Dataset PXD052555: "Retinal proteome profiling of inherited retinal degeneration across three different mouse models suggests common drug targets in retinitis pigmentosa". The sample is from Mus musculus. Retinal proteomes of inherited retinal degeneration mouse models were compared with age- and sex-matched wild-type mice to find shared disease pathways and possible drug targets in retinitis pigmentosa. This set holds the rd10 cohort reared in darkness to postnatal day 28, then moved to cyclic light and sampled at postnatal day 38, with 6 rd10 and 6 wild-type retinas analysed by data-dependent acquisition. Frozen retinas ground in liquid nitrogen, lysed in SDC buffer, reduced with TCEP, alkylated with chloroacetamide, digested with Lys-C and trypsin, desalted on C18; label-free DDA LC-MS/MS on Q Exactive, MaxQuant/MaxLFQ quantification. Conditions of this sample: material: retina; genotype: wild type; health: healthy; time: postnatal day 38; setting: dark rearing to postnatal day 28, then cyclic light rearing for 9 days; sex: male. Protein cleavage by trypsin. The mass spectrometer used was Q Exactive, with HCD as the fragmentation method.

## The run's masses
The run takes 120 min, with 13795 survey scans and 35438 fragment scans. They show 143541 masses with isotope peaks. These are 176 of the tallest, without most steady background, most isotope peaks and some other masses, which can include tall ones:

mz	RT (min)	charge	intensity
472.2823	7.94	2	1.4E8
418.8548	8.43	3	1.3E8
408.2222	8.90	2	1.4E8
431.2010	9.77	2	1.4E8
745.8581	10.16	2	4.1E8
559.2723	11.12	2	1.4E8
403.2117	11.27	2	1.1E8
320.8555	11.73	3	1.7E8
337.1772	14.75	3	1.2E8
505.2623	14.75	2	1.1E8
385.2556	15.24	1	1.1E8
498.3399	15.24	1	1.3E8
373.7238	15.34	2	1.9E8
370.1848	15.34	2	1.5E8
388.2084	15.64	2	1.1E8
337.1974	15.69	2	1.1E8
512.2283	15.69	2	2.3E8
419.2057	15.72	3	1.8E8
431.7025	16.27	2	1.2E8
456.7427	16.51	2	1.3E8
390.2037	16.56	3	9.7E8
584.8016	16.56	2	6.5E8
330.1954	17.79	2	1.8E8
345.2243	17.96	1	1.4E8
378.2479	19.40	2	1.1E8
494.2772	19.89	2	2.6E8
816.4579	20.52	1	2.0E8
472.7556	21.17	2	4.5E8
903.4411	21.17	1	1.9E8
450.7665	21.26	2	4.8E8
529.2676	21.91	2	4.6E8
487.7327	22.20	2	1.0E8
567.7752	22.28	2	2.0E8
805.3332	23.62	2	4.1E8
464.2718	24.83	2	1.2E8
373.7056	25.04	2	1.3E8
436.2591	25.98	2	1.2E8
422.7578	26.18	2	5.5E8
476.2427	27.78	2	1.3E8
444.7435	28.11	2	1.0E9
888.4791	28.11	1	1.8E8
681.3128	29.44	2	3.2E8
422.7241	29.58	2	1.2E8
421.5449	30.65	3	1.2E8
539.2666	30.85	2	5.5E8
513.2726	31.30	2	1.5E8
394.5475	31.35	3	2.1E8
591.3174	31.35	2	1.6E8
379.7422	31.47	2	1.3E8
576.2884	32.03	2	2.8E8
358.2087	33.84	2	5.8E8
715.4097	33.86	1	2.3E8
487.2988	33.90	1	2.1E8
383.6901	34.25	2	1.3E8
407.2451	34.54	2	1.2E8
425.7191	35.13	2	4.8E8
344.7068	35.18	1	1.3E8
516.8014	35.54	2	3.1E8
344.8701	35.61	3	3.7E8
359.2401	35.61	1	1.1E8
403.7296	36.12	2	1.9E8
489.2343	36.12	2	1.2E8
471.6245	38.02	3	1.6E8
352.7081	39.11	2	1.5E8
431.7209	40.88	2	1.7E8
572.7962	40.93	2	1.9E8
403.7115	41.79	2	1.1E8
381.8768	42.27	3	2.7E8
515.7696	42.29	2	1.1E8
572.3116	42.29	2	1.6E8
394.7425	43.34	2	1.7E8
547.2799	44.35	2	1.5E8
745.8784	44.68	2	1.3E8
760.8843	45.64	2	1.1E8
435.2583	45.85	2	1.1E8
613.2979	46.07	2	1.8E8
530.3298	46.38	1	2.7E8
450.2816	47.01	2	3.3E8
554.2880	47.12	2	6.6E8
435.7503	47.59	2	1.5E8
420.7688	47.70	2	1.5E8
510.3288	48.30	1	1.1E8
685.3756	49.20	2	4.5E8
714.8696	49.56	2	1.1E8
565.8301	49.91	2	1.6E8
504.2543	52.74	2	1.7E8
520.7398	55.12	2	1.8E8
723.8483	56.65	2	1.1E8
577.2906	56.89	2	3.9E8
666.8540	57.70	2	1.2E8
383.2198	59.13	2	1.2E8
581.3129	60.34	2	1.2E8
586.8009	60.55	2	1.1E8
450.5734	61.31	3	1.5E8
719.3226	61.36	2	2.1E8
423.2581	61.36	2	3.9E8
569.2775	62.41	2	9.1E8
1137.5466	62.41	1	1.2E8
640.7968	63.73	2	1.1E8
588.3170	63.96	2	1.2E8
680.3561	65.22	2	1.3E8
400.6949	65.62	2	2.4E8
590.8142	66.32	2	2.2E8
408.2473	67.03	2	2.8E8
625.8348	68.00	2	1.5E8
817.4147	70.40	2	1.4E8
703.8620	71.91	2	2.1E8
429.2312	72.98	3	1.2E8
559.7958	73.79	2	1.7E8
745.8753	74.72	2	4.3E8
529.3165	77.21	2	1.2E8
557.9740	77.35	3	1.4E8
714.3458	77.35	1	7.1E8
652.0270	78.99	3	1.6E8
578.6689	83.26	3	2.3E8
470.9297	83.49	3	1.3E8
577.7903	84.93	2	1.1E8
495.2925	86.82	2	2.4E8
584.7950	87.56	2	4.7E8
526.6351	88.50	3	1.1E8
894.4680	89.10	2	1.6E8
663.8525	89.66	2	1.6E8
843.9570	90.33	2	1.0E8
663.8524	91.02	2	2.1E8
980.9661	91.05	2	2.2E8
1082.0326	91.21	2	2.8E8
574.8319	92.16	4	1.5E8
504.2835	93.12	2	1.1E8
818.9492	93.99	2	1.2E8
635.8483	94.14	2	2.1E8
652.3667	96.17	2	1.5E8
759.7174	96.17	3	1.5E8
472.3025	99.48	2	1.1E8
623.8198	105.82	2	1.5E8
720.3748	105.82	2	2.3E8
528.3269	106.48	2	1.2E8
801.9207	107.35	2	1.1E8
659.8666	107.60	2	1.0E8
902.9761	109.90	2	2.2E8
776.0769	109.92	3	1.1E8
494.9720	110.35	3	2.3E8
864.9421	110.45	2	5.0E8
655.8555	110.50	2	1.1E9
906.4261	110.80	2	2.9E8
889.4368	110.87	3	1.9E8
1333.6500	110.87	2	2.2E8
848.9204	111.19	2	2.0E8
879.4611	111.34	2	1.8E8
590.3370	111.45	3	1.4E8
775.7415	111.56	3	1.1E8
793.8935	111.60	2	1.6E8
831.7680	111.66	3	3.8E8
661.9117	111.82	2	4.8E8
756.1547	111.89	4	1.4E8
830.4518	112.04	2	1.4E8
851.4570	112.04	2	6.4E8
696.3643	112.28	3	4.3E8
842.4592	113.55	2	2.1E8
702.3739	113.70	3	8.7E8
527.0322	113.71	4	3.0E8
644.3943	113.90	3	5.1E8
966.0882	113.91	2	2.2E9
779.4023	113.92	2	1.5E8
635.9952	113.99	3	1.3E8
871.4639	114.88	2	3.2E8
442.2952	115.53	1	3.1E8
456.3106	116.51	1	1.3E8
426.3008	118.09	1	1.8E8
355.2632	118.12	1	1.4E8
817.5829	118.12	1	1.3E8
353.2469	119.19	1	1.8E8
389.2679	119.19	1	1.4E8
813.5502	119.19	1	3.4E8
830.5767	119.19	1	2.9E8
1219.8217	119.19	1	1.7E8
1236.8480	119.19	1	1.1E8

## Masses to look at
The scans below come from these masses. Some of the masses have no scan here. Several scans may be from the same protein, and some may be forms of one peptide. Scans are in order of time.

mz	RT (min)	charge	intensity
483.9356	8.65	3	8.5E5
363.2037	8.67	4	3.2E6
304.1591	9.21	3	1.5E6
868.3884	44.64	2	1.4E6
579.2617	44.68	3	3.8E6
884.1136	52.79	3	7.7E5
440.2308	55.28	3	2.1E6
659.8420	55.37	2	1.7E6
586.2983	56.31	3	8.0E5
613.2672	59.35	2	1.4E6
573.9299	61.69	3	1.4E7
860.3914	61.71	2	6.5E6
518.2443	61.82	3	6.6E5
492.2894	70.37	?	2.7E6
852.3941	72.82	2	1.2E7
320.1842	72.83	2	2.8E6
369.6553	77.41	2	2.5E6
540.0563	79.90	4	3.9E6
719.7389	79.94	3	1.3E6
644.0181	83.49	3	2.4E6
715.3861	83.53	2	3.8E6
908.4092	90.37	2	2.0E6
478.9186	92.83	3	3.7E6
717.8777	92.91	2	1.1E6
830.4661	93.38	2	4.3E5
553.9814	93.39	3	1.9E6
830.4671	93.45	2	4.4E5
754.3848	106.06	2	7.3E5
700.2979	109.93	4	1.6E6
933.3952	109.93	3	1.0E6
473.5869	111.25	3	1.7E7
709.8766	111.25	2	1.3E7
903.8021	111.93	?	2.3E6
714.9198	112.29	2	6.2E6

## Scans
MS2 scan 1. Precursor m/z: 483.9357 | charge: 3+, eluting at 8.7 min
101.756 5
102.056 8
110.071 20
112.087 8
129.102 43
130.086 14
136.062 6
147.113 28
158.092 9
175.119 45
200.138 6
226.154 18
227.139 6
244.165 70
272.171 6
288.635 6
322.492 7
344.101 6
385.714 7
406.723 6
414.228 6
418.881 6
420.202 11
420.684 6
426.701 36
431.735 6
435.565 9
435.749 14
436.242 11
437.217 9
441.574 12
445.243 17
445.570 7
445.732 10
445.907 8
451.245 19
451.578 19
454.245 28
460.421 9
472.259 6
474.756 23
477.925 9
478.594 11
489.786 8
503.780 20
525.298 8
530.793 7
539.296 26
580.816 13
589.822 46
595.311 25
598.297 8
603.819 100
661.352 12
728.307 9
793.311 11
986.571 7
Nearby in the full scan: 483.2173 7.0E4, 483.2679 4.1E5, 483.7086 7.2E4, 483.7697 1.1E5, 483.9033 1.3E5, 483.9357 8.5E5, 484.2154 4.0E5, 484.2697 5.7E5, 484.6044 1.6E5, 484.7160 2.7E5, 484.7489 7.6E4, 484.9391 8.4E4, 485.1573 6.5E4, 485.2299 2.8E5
Candidate sequences:
#1 QVRRTEHVAEPK - 99%
Interpreted peaks:
102.06	imm(E)
110.07	imm(H)
112.09	imm(R-NH3)
129.10	y1-H2O
130.09	y1-NH3
147.11	y1
200.14	a2
226.15	y2-H2O
227.14	y2-NH3
244.17	y2
385.71	b6^2
445.24	b7-H2O^2
445.73	b7-NH3^2
454.25	b7^2
477.93	precursor-H2O^3
503.78	b8^2
525.30	y5-H2O
539.30	b9^2
595.31	b10-NH3^2
603.82	b10^2

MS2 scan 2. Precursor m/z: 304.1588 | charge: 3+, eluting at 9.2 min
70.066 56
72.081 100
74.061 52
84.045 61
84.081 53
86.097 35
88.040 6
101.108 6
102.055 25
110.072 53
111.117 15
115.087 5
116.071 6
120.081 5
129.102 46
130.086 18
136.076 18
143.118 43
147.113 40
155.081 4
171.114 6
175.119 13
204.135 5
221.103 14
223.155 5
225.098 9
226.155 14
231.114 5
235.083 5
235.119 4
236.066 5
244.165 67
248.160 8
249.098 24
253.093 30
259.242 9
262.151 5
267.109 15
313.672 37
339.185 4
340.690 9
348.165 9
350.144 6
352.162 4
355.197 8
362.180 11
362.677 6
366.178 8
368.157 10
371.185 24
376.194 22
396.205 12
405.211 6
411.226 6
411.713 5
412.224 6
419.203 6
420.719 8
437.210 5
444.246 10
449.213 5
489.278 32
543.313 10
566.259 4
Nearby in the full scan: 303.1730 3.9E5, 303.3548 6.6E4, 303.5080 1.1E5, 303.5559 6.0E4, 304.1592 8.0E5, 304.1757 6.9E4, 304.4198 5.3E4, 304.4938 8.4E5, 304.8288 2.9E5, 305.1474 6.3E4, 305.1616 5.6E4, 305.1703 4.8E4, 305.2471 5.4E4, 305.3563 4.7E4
Candidate sequences:
#1 TEHVAEPK - 99%
Interpreted peaks:
70.07	imm(P)
72.08	imm(V)
74.06	y1^2
84.05	imm(E-H2O)
84.08	imm(K-NH3)
101.11	imm(K)
102.06	imm(E)
110.07	imm(H)
129.10	y1-H2O
130.09	y1-NH3
147.11	y1
226.16	y2-H2O
244.17	y2
340.69	y6^2
348.17	EHV-H2O internal
350.14	b3-H2O
355.20	y3-H2O
366.18	EHV internal
368.16	b3
396.21	y7-H2O^2
405.21	y7^2
444.25	y4
449.21	b4-H2O
543.31	y5

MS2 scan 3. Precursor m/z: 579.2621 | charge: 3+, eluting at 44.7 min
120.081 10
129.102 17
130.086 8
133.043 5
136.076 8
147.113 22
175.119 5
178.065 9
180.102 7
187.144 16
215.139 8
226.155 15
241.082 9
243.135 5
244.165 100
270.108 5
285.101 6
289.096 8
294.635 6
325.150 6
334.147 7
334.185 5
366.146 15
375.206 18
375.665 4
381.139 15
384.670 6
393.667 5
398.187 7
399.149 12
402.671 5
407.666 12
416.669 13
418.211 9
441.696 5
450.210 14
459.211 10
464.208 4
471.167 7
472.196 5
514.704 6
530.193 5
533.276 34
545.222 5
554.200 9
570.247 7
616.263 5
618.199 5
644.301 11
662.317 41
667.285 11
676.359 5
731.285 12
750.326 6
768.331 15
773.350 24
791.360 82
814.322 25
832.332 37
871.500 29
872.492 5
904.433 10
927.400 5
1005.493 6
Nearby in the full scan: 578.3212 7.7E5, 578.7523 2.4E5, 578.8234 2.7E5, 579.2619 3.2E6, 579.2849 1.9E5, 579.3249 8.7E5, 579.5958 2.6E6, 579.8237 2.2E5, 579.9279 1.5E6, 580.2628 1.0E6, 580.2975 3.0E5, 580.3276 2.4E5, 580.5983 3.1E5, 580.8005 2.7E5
Candidate sequences:
#1 LM(+15.99)HM(+15.99)ADTIEEGTMPK - 99%
Interpreted peaks:
129.10	y1-H2O
130.09	y1-NH3
147.11	y1
187.14	TI-CO internal
215.14	TI internal
226.16	y2-H2O
243.14	IE internal
244.17	y2
285.10	M(+15.99)H internal
334.19	b3-CH4SO
366.15	b6^2
375.21	y3
398.19	b3
407.67	b7-H2O^2
416.67	b7^2
459.21	DTIE internal
464.21	b8-H2O^2
471.17	HM(+15.99)AD internal
533.28	y5
545.22	b4
616.26	b5
644.30	y6-H2O
662.32	y6
667.29	b6-CH4SO
731.29	b6
768.33	b7-CH4SO
773.35	y7-H2O
791.36	y7
814.32	b7-H2O
832.33	b7
927.40	b8-H2O
1005.49	y9

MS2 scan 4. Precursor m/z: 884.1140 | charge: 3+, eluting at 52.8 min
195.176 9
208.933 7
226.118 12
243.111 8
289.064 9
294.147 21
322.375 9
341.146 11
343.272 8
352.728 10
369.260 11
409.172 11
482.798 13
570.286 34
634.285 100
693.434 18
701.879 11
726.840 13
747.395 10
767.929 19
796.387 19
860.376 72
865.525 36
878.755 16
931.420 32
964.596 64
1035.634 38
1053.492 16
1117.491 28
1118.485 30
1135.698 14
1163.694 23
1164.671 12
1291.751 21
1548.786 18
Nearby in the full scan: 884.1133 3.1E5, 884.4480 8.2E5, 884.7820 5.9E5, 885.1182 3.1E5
Candidate sequences:
#1 VLRPQVTAVAQQNQGEAPEPQDM(+15.99)K - 99%
Interpreted peaks:
226.12	PQ internal
243.11	QN internal
294.15	y2
341.15	PQD internal
369.26	b3
409.17	y3
482.80	b9^2
570.29	y5-CH4SO
634.29	y5
693.43	b6
796.39	y7-CH4SO
860.38	y7
865.53	b8
931.42	y8
964.60	b9
1035.63	b10
1117.49	y10
1118.49	y10 iso1
1135.70	a11
1163.69	b11
1291.75	b12

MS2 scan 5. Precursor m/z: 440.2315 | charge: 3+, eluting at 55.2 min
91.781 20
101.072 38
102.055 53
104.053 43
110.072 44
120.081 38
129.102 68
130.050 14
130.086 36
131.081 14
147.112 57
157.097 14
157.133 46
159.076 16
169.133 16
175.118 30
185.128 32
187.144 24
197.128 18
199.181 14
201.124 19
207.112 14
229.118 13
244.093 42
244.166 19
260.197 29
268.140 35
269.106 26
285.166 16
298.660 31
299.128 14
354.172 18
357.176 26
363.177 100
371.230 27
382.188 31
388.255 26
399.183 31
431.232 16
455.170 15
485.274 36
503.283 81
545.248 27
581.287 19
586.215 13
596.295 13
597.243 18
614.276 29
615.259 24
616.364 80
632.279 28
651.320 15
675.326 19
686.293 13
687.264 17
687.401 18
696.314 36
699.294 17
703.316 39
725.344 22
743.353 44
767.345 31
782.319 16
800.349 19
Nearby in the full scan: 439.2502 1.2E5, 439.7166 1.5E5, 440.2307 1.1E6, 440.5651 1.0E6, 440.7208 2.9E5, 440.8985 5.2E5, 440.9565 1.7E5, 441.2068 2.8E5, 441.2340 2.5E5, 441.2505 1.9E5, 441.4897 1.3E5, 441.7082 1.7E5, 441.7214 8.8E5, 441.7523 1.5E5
Candidate sequences:
#1 QRMESALDQLK - 99%
Interpreted peaks:
101.07	a1
102.06	imm(E)
104.05	imm(M)
129.10	y1-H2O
130.09	y1-NH3
147.11	y1
260.20	y2
268.14	b2-NH3
285.17	b2
357.18	LDQ internal
371.23	y3-NH3
388.26	y3
399.18	b3-NH3
485.27	y4-H2O
503.28	y4
545.25	b4
614.28	b5-H2O
615.26	b5-NH3
616.36	y5
632.28	b5
675.33	a6
686.29	b6-NH3
687.40	y6
703.32	b6

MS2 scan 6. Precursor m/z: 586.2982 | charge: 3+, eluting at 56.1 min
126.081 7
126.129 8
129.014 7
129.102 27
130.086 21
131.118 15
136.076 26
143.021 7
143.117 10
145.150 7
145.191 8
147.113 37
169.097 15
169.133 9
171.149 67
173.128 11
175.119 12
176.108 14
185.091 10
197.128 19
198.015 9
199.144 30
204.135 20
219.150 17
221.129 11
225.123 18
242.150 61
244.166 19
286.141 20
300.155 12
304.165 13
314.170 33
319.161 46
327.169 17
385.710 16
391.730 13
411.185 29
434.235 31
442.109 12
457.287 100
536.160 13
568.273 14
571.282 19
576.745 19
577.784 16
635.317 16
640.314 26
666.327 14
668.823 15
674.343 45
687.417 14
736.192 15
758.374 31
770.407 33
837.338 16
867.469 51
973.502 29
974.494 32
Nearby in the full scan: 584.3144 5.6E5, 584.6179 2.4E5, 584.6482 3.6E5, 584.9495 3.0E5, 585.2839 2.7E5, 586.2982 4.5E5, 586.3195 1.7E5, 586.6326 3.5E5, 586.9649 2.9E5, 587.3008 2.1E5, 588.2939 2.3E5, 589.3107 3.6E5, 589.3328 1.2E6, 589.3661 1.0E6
Candidate sequences:
#1 IQFVGAC(+57.02)NPPTDPGRK - 90%
Interpreted peaks:
129.10	y1-H2O
130.09	y1-NH3
147.11	y1
225.12	b2-NH3
242.15	b2
304.17	FVG internal
385.71	y7^2
411.19	PPTD internal
434.24	y8^2
457.29	y4
571.28	y10^2
758.37	y14^2
770.41	y7
867.47	y8

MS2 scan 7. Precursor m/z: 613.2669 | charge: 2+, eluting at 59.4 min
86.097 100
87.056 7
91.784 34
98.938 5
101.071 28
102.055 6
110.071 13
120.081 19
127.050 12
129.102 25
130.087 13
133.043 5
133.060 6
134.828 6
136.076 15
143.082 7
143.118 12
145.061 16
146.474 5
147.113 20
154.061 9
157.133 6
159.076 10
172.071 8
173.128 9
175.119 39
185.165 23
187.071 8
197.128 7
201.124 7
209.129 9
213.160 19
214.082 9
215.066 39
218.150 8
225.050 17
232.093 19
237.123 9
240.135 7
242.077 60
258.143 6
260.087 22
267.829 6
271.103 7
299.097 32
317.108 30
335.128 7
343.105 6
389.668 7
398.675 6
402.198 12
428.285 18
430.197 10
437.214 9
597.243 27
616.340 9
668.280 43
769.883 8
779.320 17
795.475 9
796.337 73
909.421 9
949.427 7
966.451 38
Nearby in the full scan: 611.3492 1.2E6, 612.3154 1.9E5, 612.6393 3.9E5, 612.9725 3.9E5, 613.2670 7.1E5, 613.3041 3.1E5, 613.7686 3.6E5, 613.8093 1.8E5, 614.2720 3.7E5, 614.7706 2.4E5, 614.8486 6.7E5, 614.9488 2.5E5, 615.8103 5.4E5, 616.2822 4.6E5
Candidate sequences:
#1 (+57.02)-DSGIQAC(+57.02)FDR - 65%
#2 D(+57.02)SGIQAC(+57.02)FDR - 5%
#3 other - 30%
Too few site-determining ions to place the modification firmly.
Interpreted peaks for the leading candidate:
86.10	imm(L/I)
101.07	imm(Q)
120.08	imm(F)
133.04	imm(C(cam))
145.06	a1
175.12	y1
232.09	a2
240.14	SGI-H2O internal
242.08	b2-H2O
258.14	SGI internal
260.09	b2
299.10	b3-H2O
317.11	b3
389.67	y6-H2O^2
398.68	y6^2
402.20	a4
430.20	b4
437.21	y3
597.24	y4
668.28	y5
779.32	y6-NH3
796.34	y6
909.42	y7
966.45	y8

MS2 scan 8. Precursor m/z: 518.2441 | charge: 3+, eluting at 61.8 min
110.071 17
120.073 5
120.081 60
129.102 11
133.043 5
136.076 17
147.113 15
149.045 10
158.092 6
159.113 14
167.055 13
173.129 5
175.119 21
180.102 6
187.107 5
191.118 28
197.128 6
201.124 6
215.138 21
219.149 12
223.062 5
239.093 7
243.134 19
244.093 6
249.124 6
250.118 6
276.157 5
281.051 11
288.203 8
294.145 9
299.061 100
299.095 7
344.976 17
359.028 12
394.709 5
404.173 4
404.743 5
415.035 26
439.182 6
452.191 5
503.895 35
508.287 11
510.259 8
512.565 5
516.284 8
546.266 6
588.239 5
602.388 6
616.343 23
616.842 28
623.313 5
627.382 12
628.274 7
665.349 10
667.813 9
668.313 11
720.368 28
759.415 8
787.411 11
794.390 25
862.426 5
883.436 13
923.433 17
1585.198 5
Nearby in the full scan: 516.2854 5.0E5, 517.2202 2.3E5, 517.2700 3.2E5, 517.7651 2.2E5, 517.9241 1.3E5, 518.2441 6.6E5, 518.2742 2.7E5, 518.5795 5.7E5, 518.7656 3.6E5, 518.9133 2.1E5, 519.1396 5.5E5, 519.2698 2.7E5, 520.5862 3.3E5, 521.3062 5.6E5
Candidate sequences:
#1 AFNEAHYPDVYAR - 99%
Interpreted peaks:
110.07	imm(H)
120.08	imm(F)
136.08	imm(Y)
158.09	y1-NH3
175.12	y1
191.12	a2
452.19	NEAH internal
508.29	y4
512.57	precursor-NH3^3
546.27	y9^2
623.31	y5
667.81	y11^2
668.31	y11^2 iso1
720.37	y6
883.44	y7

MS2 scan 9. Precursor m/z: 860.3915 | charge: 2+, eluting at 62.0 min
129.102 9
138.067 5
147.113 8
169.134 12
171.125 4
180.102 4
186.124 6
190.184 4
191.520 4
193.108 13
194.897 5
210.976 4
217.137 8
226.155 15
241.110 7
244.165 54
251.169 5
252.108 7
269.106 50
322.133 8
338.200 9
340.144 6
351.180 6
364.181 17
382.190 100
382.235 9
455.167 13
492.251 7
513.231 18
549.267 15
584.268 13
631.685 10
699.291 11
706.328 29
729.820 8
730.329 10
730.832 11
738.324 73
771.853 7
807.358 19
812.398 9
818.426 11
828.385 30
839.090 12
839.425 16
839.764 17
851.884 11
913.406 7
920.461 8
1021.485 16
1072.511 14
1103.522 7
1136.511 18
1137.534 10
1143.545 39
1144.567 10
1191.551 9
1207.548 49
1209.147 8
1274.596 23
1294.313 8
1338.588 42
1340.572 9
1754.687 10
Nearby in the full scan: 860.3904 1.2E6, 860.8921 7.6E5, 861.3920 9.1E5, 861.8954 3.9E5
Against scan 3, the neutral mass is about 16.00 Da lighter. Recurring here: that scan's y1 and y2. Shifted by that mass: that scan's b3 to 382.19.
Candidate sequences:
#1 LMHMADTIEEGTM(+15.99)PK - 99%
Interpreted peaks:
129.10	y1-H2O
147.11	y1
217.14	a2
226.16	y2-H2O
241.11	MH-CO internal
244.17	y2
269.11	MH internal
340.14	HMA internal
364.18	b3-H2O
382.19	b3
455.17	HMAD internal
492.25	y4
513.23	b4
549.27	y5
584.27	b5
699.29	b6
706.33	y13-CH4SO^2
738.32	y13^2
807.36	y7
828.39	precursor-CH4SO^2
851.88	precursor-NH3^2
1021.49	y9
1072.51	y10-CH4SO
1136.51	y10
1143.55	y11-CH4SO
1207.55	y11
1274.60	y12-CH4SO
1338.59	y12

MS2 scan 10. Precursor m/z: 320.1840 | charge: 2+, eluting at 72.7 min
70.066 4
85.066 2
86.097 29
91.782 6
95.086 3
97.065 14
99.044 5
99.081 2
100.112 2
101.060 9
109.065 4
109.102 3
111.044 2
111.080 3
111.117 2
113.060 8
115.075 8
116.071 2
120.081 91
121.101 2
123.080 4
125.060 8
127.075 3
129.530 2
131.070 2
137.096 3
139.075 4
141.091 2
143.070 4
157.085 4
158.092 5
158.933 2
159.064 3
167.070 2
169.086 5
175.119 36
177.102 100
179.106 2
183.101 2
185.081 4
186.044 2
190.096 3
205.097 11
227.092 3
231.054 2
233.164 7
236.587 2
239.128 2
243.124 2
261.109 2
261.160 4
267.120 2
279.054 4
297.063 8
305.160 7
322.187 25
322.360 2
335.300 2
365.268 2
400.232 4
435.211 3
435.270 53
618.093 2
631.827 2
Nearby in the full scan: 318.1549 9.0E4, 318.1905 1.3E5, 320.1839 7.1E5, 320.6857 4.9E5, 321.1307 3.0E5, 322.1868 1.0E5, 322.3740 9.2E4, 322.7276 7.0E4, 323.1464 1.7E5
Candidate sequences: none found

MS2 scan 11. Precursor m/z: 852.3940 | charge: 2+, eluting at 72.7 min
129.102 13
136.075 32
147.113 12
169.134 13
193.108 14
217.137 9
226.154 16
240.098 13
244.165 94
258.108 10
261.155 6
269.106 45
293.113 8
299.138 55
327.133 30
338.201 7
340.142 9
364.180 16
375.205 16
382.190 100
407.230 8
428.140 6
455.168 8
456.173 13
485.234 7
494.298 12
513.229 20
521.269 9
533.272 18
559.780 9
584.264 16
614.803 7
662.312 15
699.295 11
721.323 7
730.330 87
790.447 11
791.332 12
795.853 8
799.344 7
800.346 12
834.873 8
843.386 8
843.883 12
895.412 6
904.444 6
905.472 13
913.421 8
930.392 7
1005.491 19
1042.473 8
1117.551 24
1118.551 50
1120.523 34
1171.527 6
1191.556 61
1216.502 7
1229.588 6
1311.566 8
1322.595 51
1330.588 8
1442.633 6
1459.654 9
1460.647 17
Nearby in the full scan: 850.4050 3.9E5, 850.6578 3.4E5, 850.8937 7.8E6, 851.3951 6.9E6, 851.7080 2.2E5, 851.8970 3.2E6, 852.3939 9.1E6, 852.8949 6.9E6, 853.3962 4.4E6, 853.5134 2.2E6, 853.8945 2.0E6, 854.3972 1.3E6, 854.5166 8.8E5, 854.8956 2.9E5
Relative to scan 9, this peptide measures about 15.99 Da lighter. Shared peaks include scan 9's b3, b4, b5, b6, y1 and y2. Moved by the same mass: that scan's y5 to 533.27, y9 to 1005.49, y10 to 1120.52, y11 to 1191.56, y12 to 1322.60.
Candidate sequences:
#1 LMHMADTIEEGTMPK - 99%
Interpreted peaks:
129.10	y1-H2O
147.11	y1
217.14	a2
226.15	y2-H2O
244.17	y2
269.11	MH internal
340.14	HMA internal
364.18	b3-H2O
375.21	y3
382.19	b3
455.17	HMAD internal
485.23	a4
513.23	b4
533.27	y5
584.26	b5
662.31	y6
699.30	b6
721.32	y13-H2O^2
730.33	y13^2
795.85	y14^2
800.35	b7
843.39	precursor-H2O^2
843.88	precursor-NH3^2
895.41	b8-H2O
904.44	y8
913.42	b8
1005.49	y9
1042.47	b9
1120.52	y10
1171.53	b10
1191.56	y11
1311.57	b12-H2O
1322.60	y12
1459.65	y13

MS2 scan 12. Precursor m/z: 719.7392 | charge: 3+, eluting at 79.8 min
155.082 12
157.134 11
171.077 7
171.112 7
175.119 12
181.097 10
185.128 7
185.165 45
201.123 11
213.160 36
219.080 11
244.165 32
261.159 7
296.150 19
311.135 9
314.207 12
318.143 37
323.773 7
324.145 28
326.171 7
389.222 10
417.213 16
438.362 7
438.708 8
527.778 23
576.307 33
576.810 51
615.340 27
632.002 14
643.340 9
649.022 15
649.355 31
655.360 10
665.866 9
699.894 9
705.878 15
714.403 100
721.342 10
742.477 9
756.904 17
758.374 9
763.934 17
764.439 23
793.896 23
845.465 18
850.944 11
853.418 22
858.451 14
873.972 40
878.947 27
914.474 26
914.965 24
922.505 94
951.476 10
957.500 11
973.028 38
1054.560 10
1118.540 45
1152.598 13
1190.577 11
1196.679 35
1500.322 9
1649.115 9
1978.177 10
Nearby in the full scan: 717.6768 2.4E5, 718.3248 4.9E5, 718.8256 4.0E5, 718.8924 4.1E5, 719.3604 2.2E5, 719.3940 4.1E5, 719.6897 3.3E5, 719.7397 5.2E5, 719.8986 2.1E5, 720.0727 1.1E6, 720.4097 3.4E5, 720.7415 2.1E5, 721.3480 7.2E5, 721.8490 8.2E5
Candidate sequences:
#1 LVTPGYVPTEQDVLRSRVK - 90%
Interpreted peaks:
185.17	a2
213.16	b2
314.21	b3
318.14	PGY internal
417.21	PGYV internal
615.34	y16^3
649.02	y17^3
649.36	y17^3 iso1
665.87	y11^2
714.40	y12^2
763.93	y13^2
764.44	y13^2 iso1
845.47	y14^2
873.97	y15^2
922.51	y16^2
973.03	y17^2

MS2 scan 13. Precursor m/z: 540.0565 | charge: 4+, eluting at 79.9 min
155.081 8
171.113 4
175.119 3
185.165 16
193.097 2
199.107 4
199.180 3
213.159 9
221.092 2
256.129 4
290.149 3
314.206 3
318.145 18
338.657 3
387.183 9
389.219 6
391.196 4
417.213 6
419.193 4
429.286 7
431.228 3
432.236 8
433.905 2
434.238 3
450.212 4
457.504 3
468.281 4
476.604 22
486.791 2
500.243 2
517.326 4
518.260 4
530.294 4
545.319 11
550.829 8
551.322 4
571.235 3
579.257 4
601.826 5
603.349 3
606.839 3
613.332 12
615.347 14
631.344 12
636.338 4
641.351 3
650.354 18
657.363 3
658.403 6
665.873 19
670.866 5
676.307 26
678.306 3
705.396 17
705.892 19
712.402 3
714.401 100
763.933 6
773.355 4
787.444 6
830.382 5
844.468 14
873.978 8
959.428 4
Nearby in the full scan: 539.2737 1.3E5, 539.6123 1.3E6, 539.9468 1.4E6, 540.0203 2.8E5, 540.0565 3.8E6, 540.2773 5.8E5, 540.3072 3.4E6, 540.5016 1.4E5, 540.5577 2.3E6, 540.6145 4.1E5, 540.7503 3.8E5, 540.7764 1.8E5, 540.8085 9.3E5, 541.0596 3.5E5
Same neutral mass as scan 12, at another charge and at about the same time. Recurring here: that scan's b2, b3, y11^2, y12^2, y13^2 and y15^2.
Candidate sequences:
#1 LVTPGYVPTEQDVLRSRVK - 99%
Interpreted peaks:
155.08	PG internal
171.11	TP-CO internal
185.17	a2
193.10	GY-CO internal
199.11	TP internal
213.16	b2
221.09	GY internal
256.13	TPG internal
314.21	b3
318.15	PGY internal
417.21	PGYV internal
419.19	TPGY internal
429.29	y7^2
468.28	b5
476.60	y12^3
550.83	y9^2
571.24	PTEQD internal
603.35	a6
606.84	y10-NH3^2
613.33	b6-H2O
615.35	y10^2
631.34	b6
657.36	y11-NH3^2
665.87	y11^2
705.40	y12-H2O^2
705.89	y12-NH3^2
712.40	b7-H2O
714.40	y12^2
763.93	y13^2
873.98	y15^2

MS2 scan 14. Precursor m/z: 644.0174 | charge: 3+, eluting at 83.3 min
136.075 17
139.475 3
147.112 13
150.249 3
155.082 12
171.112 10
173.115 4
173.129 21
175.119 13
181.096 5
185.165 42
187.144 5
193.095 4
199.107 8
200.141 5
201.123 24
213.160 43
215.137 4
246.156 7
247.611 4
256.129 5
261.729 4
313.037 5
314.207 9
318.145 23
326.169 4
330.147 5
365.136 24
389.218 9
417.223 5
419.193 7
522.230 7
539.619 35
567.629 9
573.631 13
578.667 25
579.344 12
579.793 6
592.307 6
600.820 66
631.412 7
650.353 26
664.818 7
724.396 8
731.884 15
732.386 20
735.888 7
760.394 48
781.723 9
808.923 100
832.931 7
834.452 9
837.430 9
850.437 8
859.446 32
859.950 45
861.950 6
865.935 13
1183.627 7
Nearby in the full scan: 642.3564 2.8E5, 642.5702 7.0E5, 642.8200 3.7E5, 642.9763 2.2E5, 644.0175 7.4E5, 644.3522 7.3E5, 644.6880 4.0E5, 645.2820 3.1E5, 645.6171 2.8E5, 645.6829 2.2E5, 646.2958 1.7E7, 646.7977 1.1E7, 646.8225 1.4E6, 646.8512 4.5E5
Against scan 12, the neutral mass is about 227.17 Da lighter. The peaks in common include that scan's b2 and b3. Moved by the same mass, divided by the ion's charge: that scan's y12^2 to 600.82 (y10^2 here), y13^2 to 650.35 (y11^2 here), y14^2 to 731.88 (y12^2 here), y15^2 to 760.39 (y13^2 here), y16^2 to 808.92 (y14^2 here).
Candidate sequences:
#1 LVTPGYVPTEQDVLRSR - 90%
Interpreted peaks:
136.08	imm(Y)
155.08	PG internal
171.11	TP-CO internal
173.13	VT-CO internal
175.12	y1
181.10	TP-H2O internal
185.17	a2
199.11	TP internal
201.12	VT internal
213.16	b2
256.13	TPG internal
314.21	b3
318.15	PGY internal
419.19	TPGY internal
539.62	y14^3
592.31	y10-NH3^2
600.82	y10^2
650.35	y11^2
731.88	y12^2
732.39	y12^2 iso1
760.39	y13^2
808.92	y14^2
850.44	y15-H2O^2
859.45	y15^2
859.95	y15^2 iso1

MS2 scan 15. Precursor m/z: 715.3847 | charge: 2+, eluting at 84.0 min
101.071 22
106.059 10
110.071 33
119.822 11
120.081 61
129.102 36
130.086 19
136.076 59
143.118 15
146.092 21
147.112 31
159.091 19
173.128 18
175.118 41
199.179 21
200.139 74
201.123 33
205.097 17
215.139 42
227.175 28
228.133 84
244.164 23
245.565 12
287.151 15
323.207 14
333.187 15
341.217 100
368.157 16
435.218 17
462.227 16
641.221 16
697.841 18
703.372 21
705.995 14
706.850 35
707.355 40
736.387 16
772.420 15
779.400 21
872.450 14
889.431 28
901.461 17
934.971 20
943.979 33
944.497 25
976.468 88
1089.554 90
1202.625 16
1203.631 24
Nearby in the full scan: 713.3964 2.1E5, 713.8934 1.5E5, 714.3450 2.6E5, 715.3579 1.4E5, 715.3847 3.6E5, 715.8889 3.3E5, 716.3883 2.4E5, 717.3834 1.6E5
Candidate sequences:
#1 NLLLSGEQLEASR - 99%
Interpreted peaks:
101.07	imm(Q)
175.12	y1
200.14	a2
228.13	b2
323.21	b3-H2O
333.19	y3
341.22	b3
462.23	y4
703.37	y6
889.43	y8
976.47	y9
1089.55	y10
1202.63	y11

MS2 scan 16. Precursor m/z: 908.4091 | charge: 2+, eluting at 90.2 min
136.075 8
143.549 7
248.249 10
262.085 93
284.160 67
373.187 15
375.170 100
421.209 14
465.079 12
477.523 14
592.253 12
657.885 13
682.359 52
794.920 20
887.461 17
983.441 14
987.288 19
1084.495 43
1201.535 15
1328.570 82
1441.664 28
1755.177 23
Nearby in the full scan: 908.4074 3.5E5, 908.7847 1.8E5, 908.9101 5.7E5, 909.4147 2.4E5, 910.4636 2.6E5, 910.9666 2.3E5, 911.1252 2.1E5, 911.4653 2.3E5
Candidate sequences: no confident match

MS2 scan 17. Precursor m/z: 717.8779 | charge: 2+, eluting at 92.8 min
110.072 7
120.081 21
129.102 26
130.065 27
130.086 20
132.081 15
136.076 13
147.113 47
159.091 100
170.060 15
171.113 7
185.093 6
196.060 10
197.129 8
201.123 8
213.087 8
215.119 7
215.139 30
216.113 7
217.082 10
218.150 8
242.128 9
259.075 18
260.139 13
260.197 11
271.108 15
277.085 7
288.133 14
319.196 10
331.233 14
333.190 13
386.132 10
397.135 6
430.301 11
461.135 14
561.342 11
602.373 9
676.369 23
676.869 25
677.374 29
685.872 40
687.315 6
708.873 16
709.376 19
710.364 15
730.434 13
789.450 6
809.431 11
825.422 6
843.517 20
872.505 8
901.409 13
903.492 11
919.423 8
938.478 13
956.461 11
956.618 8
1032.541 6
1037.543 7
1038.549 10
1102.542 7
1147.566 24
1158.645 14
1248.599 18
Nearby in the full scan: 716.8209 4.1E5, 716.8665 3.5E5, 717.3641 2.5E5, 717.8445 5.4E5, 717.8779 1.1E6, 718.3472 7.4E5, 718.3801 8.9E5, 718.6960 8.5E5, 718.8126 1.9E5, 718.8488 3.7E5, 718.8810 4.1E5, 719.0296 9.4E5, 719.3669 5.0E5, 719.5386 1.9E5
Candidate sequences:
#1 EM(+15.99)SDIIQRLWK - 90%
Interpreted peaks:
129.10	y1-H2O
130.09	y1-NH3
147.11	y1
159.09	imm(W)
213.09	b2-CH4SO
259.08	b2-H2O
277.09	b2
333.19	y2
461.14	b4-H2O
602.37	y4
685.87	precursor-CH4SO^2
708.87	precursor-H2O^2
709.38	precursor-H2O^2 iso1
730.43	y5
843.52	y6
1038.55	b9-CH4SO
1102.54	b9
Apparently also in the isolation window: WTDENIDMVALK (2+), giving y2 260.20, b2 288.13, y3 331.23, y4 430.30, y5 561.34, y6 676.37, y7 789.45, y8 903.49, y9 1032.54, y10 1147.57

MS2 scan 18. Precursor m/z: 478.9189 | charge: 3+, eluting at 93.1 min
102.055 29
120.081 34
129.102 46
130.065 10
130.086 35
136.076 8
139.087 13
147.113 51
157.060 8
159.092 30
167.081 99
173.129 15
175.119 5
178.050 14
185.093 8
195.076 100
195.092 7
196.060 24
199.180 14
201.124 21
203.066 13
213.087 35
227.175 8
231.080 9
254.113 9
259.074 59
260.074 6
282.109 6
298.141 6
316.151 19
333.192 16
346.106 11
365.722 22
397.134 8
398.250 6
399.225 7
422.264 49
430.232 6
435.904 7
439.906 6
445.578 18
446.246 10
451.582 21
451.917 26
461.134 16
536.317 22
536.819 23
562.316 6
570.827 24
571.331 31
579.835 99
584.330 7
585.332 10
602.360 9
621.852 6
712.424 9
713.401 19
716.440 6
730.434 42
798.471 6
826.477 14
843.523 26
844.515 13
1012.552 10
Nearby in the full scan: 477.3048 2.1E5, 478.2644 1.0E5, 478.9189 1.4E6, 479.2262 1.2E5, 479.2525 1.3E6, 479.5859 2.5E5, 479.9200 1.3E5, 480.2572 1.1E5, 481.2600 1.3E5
Same neutral mass as scan 17, in a different charge state and at about the same time. Recurring here: scan 17's y1, y2, y5 and y6.
Candidate sequences:
#1 EM(+15.99)SDIIQRLWK - 99%
Interpreted peaks:
102.06	a1
129.10	y1-H2O
130.09	y1-NH3
147.11	y1
159.09	imm(W)
199.18	II-CO internal
203.07	SD internal
213.09	b2-CH4SO
227.18	II internal
259.07	b2-H2O
298.14	SDI-H2O internal
316.15	SDI internal
333.19	y2
346.11	b3-H2O
365.72	y5^2
398.25	IQR internal
422.26	y6^2
435.90	y10^3
461.13	b4-H2O
536.32	y8^2
536.82	y8^2 iso1
570.83	y9-H2O^2
571.33	y9-H2O^2 iso1
579.84	y9^2
584.33	QRLW internal
713.40	y5-NH3
730.43	y5
843.52	y6

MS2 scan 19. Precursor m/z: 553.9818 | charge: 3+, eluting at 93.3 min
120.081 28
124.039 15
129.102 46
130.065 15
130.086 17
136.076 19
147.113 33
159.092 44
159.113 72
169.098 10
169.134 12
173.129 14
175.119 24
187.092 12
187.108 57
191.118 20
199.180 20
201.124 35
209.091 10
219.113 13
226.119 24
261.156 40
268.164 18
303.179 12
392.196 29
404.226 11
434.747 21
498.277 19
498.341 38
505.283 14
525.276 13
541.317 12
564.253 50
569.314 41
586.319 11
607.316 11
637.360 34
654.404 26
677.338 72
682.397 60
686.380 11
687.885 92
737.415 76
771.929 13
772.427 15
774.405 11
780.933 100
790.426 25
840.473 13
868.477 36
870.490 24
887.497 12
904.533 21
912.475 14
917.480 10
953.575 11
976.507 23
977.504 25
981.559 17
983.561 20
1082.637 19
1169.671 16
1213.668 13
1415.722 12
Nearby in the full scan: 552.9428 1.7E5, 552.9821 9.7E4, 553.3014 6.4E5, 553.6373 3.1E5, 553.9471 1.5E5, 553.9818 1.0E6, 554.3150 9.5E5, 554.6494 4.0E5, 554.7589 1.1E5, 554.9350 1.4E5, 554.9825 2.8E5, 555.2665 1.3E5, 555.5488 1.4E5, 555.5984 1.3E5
Candidate sequences:
#1 VSVTIRPGMTLLMNK - 99%
Interpreted peaks:
129.10	y1-H2O
130.09	y1-NH3
147.11	y1
159.11	a2
169.10	b2-H2O
187.11	b2
261.16	y2
268.16	b3-H2O
392.20	y3
505.28	y4
637.36	y11^2
687.89	y12^2
737.42	y13^2
771.93	y14-H2O^2
772.43	y14-NH3^2
780.93	y14^2

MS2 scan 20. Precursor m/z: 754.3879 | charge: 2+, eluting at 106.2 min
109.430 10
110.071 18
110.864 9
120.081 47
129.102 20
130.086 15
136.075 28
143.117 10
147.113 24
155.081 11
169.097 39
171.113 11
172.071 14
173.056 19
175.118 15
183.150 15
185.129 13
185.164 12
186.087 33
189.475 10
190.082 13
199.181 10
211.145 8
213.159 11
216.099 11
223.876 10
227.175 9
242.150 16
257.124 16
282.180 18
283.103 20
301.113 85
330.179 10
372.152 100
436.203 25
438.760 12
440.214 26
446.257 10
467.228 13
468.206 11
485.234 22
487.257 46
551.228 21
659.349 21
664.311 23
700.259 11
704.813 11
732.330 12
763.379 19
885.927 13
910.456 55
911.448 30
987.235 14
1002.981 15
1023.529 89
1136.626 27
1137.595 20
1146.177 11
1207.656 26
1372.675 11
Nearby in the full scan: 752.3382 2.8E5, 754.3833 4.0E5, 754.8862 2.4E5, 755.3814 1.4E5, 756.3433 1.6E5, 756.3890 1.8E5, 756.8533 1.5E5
Candidate sequences:
#1 DGQAIIFVIDSSDK - 99%
Interpreted peaks:
120.08	imm(F)
129.10	y1-H2O
130.09	y1-NH3
147.11	y1
173.06	b2
185.13	AI internal
185.16	VI-CO internal
186.09	GQ internal
199.18	II-CO internal
213.16	VI internal
227.18	II internal
257.12	GQA internal
283.10	b3-H2O
301.11	b3
372.15	b4
436.20	y4
467.23	b5-H2O
468.21	b5-NH3
485.23	b5
551.23	y5
659.35	y12-H2O^2
664.31	y6
763.38	y7
910.46	y8
1023.53	y9
1136.63	y10
1207.66	y11

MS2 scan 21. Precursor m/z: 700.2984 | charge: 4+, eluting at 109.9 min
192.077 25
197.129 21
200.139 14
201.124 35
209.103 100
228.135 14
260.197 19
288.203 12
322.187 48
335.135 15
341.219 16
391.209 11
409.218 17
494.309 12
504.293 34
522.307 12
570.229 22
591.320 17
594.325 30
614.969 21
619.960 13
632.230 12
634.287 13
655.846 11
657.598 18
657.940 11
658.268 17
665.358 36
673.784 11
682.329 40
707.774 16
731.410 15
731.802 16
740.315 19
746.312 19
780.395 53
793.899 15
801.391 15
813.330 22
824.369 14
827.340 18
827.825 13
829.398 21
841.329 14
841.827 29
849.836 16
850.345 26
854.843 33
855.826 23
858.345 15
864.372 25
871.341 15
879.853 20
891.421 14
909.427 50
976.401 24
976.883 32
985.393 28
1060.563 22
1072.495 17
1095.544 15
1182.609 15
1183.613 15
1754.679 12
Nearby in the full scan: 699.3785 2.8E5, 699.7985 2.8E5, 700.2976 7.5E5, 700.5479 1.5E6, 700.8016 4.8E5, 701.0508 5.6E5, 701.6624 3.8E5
Candidate sequences:
#1 AHLSIC(+57.02)FPDYDGPNTYEDAGNYIK plus a calcium ion in place of two protons (+37.947 Da), site not determined - 90%
Interpreted peaks:
201.12	LS internal
209.10	b2
260.20	y2
322.19	b3
335.14	GNY internal
391.21	b4-H2O
409.22	b4
494.31	a5
504.29	b5-H2O
522.31	b5
594.33	y5
665.36	y6
682.33	b6
707.77	b12^2
780.40	y7
813.33	b14^2
829.40	b7
854.84	b15-H2O^2
891.42	y8-H2O
909.43	y8
976.40	y17-H2O^2
976.88	y17-NH3^2
985.39	y17^2
1072.50	y9

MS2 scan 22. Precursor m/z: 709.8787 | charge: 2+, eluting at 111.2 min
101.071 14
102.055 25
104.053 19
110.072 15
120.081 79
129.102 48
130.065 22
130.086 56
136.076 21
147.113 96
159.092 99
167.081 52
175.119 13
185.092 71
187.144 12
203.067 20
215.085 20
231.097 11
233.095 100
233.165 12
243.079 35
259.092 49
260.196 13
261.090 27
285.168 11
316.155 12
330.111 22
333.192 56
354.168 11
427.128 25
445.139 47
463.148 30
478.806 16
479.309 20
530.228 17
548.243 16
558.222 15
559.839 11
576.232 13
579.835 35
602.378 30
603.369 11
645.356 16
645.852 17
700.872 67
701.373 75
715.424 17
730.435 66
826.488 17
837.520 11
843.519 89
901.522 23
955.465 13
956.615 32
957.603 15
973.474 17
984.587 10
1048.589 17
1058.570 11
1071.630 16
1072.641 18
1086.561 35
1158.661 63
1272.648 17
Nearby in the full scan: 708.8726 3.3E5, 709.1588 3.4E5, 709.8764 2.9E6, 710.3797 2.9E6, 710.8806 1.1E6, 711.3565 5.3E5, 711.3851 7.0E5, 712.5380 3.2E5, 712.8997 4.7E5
Compared with scan 18, the neutral mass is about 15.99 Da lighter. The peaks in common include that scan's y1, y2, y5, y6 and y9^2.
Candidate sequences:
#1 EMSDIIQRLWK - 99%
Interpreted peaks:
101.07	imm(Q)
102.06	a1
104.05	imm(M)
129.10	y1-H2O
130.09	y1-NH3
147.11	y1
159.09	imm(W)
203.07	SD internal
233.10	a2
243.08	b2-H2O
261.09	b2
285.17	QR internal
330.11	b3-H2O
333.19	y2
445.14	b4-H2O
463.15	b4
478.81	y7^2
558.22	b5-H2O
576.23	b5
579.84	y9^2
602.38	y4
645.36	y10^2
645.85	y10^2 iso1
700.87	precursor-H2O^2
701.37	precursor-H2O^2 iso1
730.44	y5
826.49	y6-NH3
843.52	y6
955.47	b8-H2O
973.47	b8
1058.57	a9
1071.63	y8
1072.64	y8 iso1
1086.56	b9
1158.66	y9
1272.65	b10

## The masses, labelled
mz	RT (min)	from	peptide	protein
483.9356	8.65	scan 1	QVRRTEHVAEPK	Mgarp
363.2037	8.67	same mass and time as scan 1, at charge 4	QVRRTEHVAEPK	Mgarp
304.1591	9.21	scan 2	TEHVAEPK	Mgarp
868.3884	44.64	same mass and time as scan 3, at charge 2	LM(+15.99)HM(+15.99)ADTIEEGTMPK	Gnat1
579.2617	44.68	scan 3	LM(+15.99)HM(+15.99)ADTIEEGTMPK	Gnat1
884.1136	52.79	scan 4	VLRPQVTAVAQQNQGEAPEPQDM(+15.99)K	Dync1h1
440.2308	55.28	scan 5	QRMESALDQLK	Taldo1
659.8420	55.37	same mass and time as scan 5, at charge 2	QRMESALDQLK	Taldo1
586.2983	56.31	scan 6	IQFVGAC(+57.02)NPPTDPGRK	Dync1h1
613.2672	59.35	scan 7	(+57.02)-DSGIQAC(+57.02)FDR (uncertain)	Gnat1, if the peptide is right
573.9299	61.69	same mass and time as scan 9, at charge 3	LMHMADTIEEGTM(+15.99)PK	Gnat1
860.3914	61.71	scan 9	LMHMADTIEEGTM(+15.99)PK	Gnat1
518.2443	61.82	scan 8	AFNEAHYPDVYAR	Vsx2
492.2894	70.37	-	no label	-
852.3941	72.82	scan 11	LMHMADTIEEGTMPK	Gnat1
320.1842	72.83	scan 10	no label	-
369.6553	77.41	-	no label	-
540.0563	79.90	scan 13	LVTPGYVPTEQDVLRSRVK	Gnat1
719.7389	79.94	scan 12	LVTPGYVPTEQDVLRSRVK	Gnat1
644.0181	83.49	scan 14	LVTPGYVPTEQDVLRSR	Gnat1
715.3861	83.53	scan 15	NLLLSGEQLEASR	Sfxn3
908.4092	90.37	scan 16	no label	-
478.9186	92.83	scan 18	EM(+15.99)SDIIQRLWK	Gnat1
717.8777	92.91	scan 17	EM(+15.99)SDIIQRLWK	Gnat1
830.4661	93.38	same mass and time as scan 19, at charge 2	VSVTIRPGMTLLMNK	Ddt
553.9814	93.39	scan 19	VSVTIRPGMTLLMNK	Ddt
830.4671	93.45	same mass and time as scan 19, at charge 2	VSVTIRPGMTLLMNK	Ddt
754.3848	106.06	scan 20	DGQAIIFVIDSSDK	Arl6
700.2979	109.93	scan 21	AHLSIC(+57.02)FPDYDGPNTYEDAGNYIK, carrying a calcium ion in place of two protons (+37.947 Da) at an undetermined site	Gnat1
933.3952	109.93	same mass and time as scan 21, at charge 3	AHLSIC(+57.02)FPDYDGPNTYEDAGNYIK + a calcium ion in place of two protons (+37.947 Da) (site open)	Gnat1
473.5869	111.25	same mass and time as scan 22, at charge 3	EMSDIIQRLWK	Gnat1
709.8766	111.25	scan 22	EMSDIIQRLWK	Gnat1
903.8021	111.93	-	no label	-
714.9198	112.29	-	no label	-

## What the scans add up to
- Scans 1 and 2: 2 peptides of Protein MGARP (Mgarp, Q8VI64). These scans cover residues 71-82 of its 283 residues.
- Scans 3, 9, 11, 12, 13, 14, 17, 18, 21 and 22: 5 peptides of Guanine nucleotide-binding protein G(t) subunit alpha-1 (Gnat1, P20612). These scans cover residues 103-128, 158-176 and 277-300 of its 350 residues. Scan 7 may belong here too.
- Scans 4 and 6: 2 peptides of Cytoplasmic dynein 1 heavy chain 1 (Dync1h1, Q9JHU4). These scans cover residues 481-504 and 2704-2719 of its 4644 residues.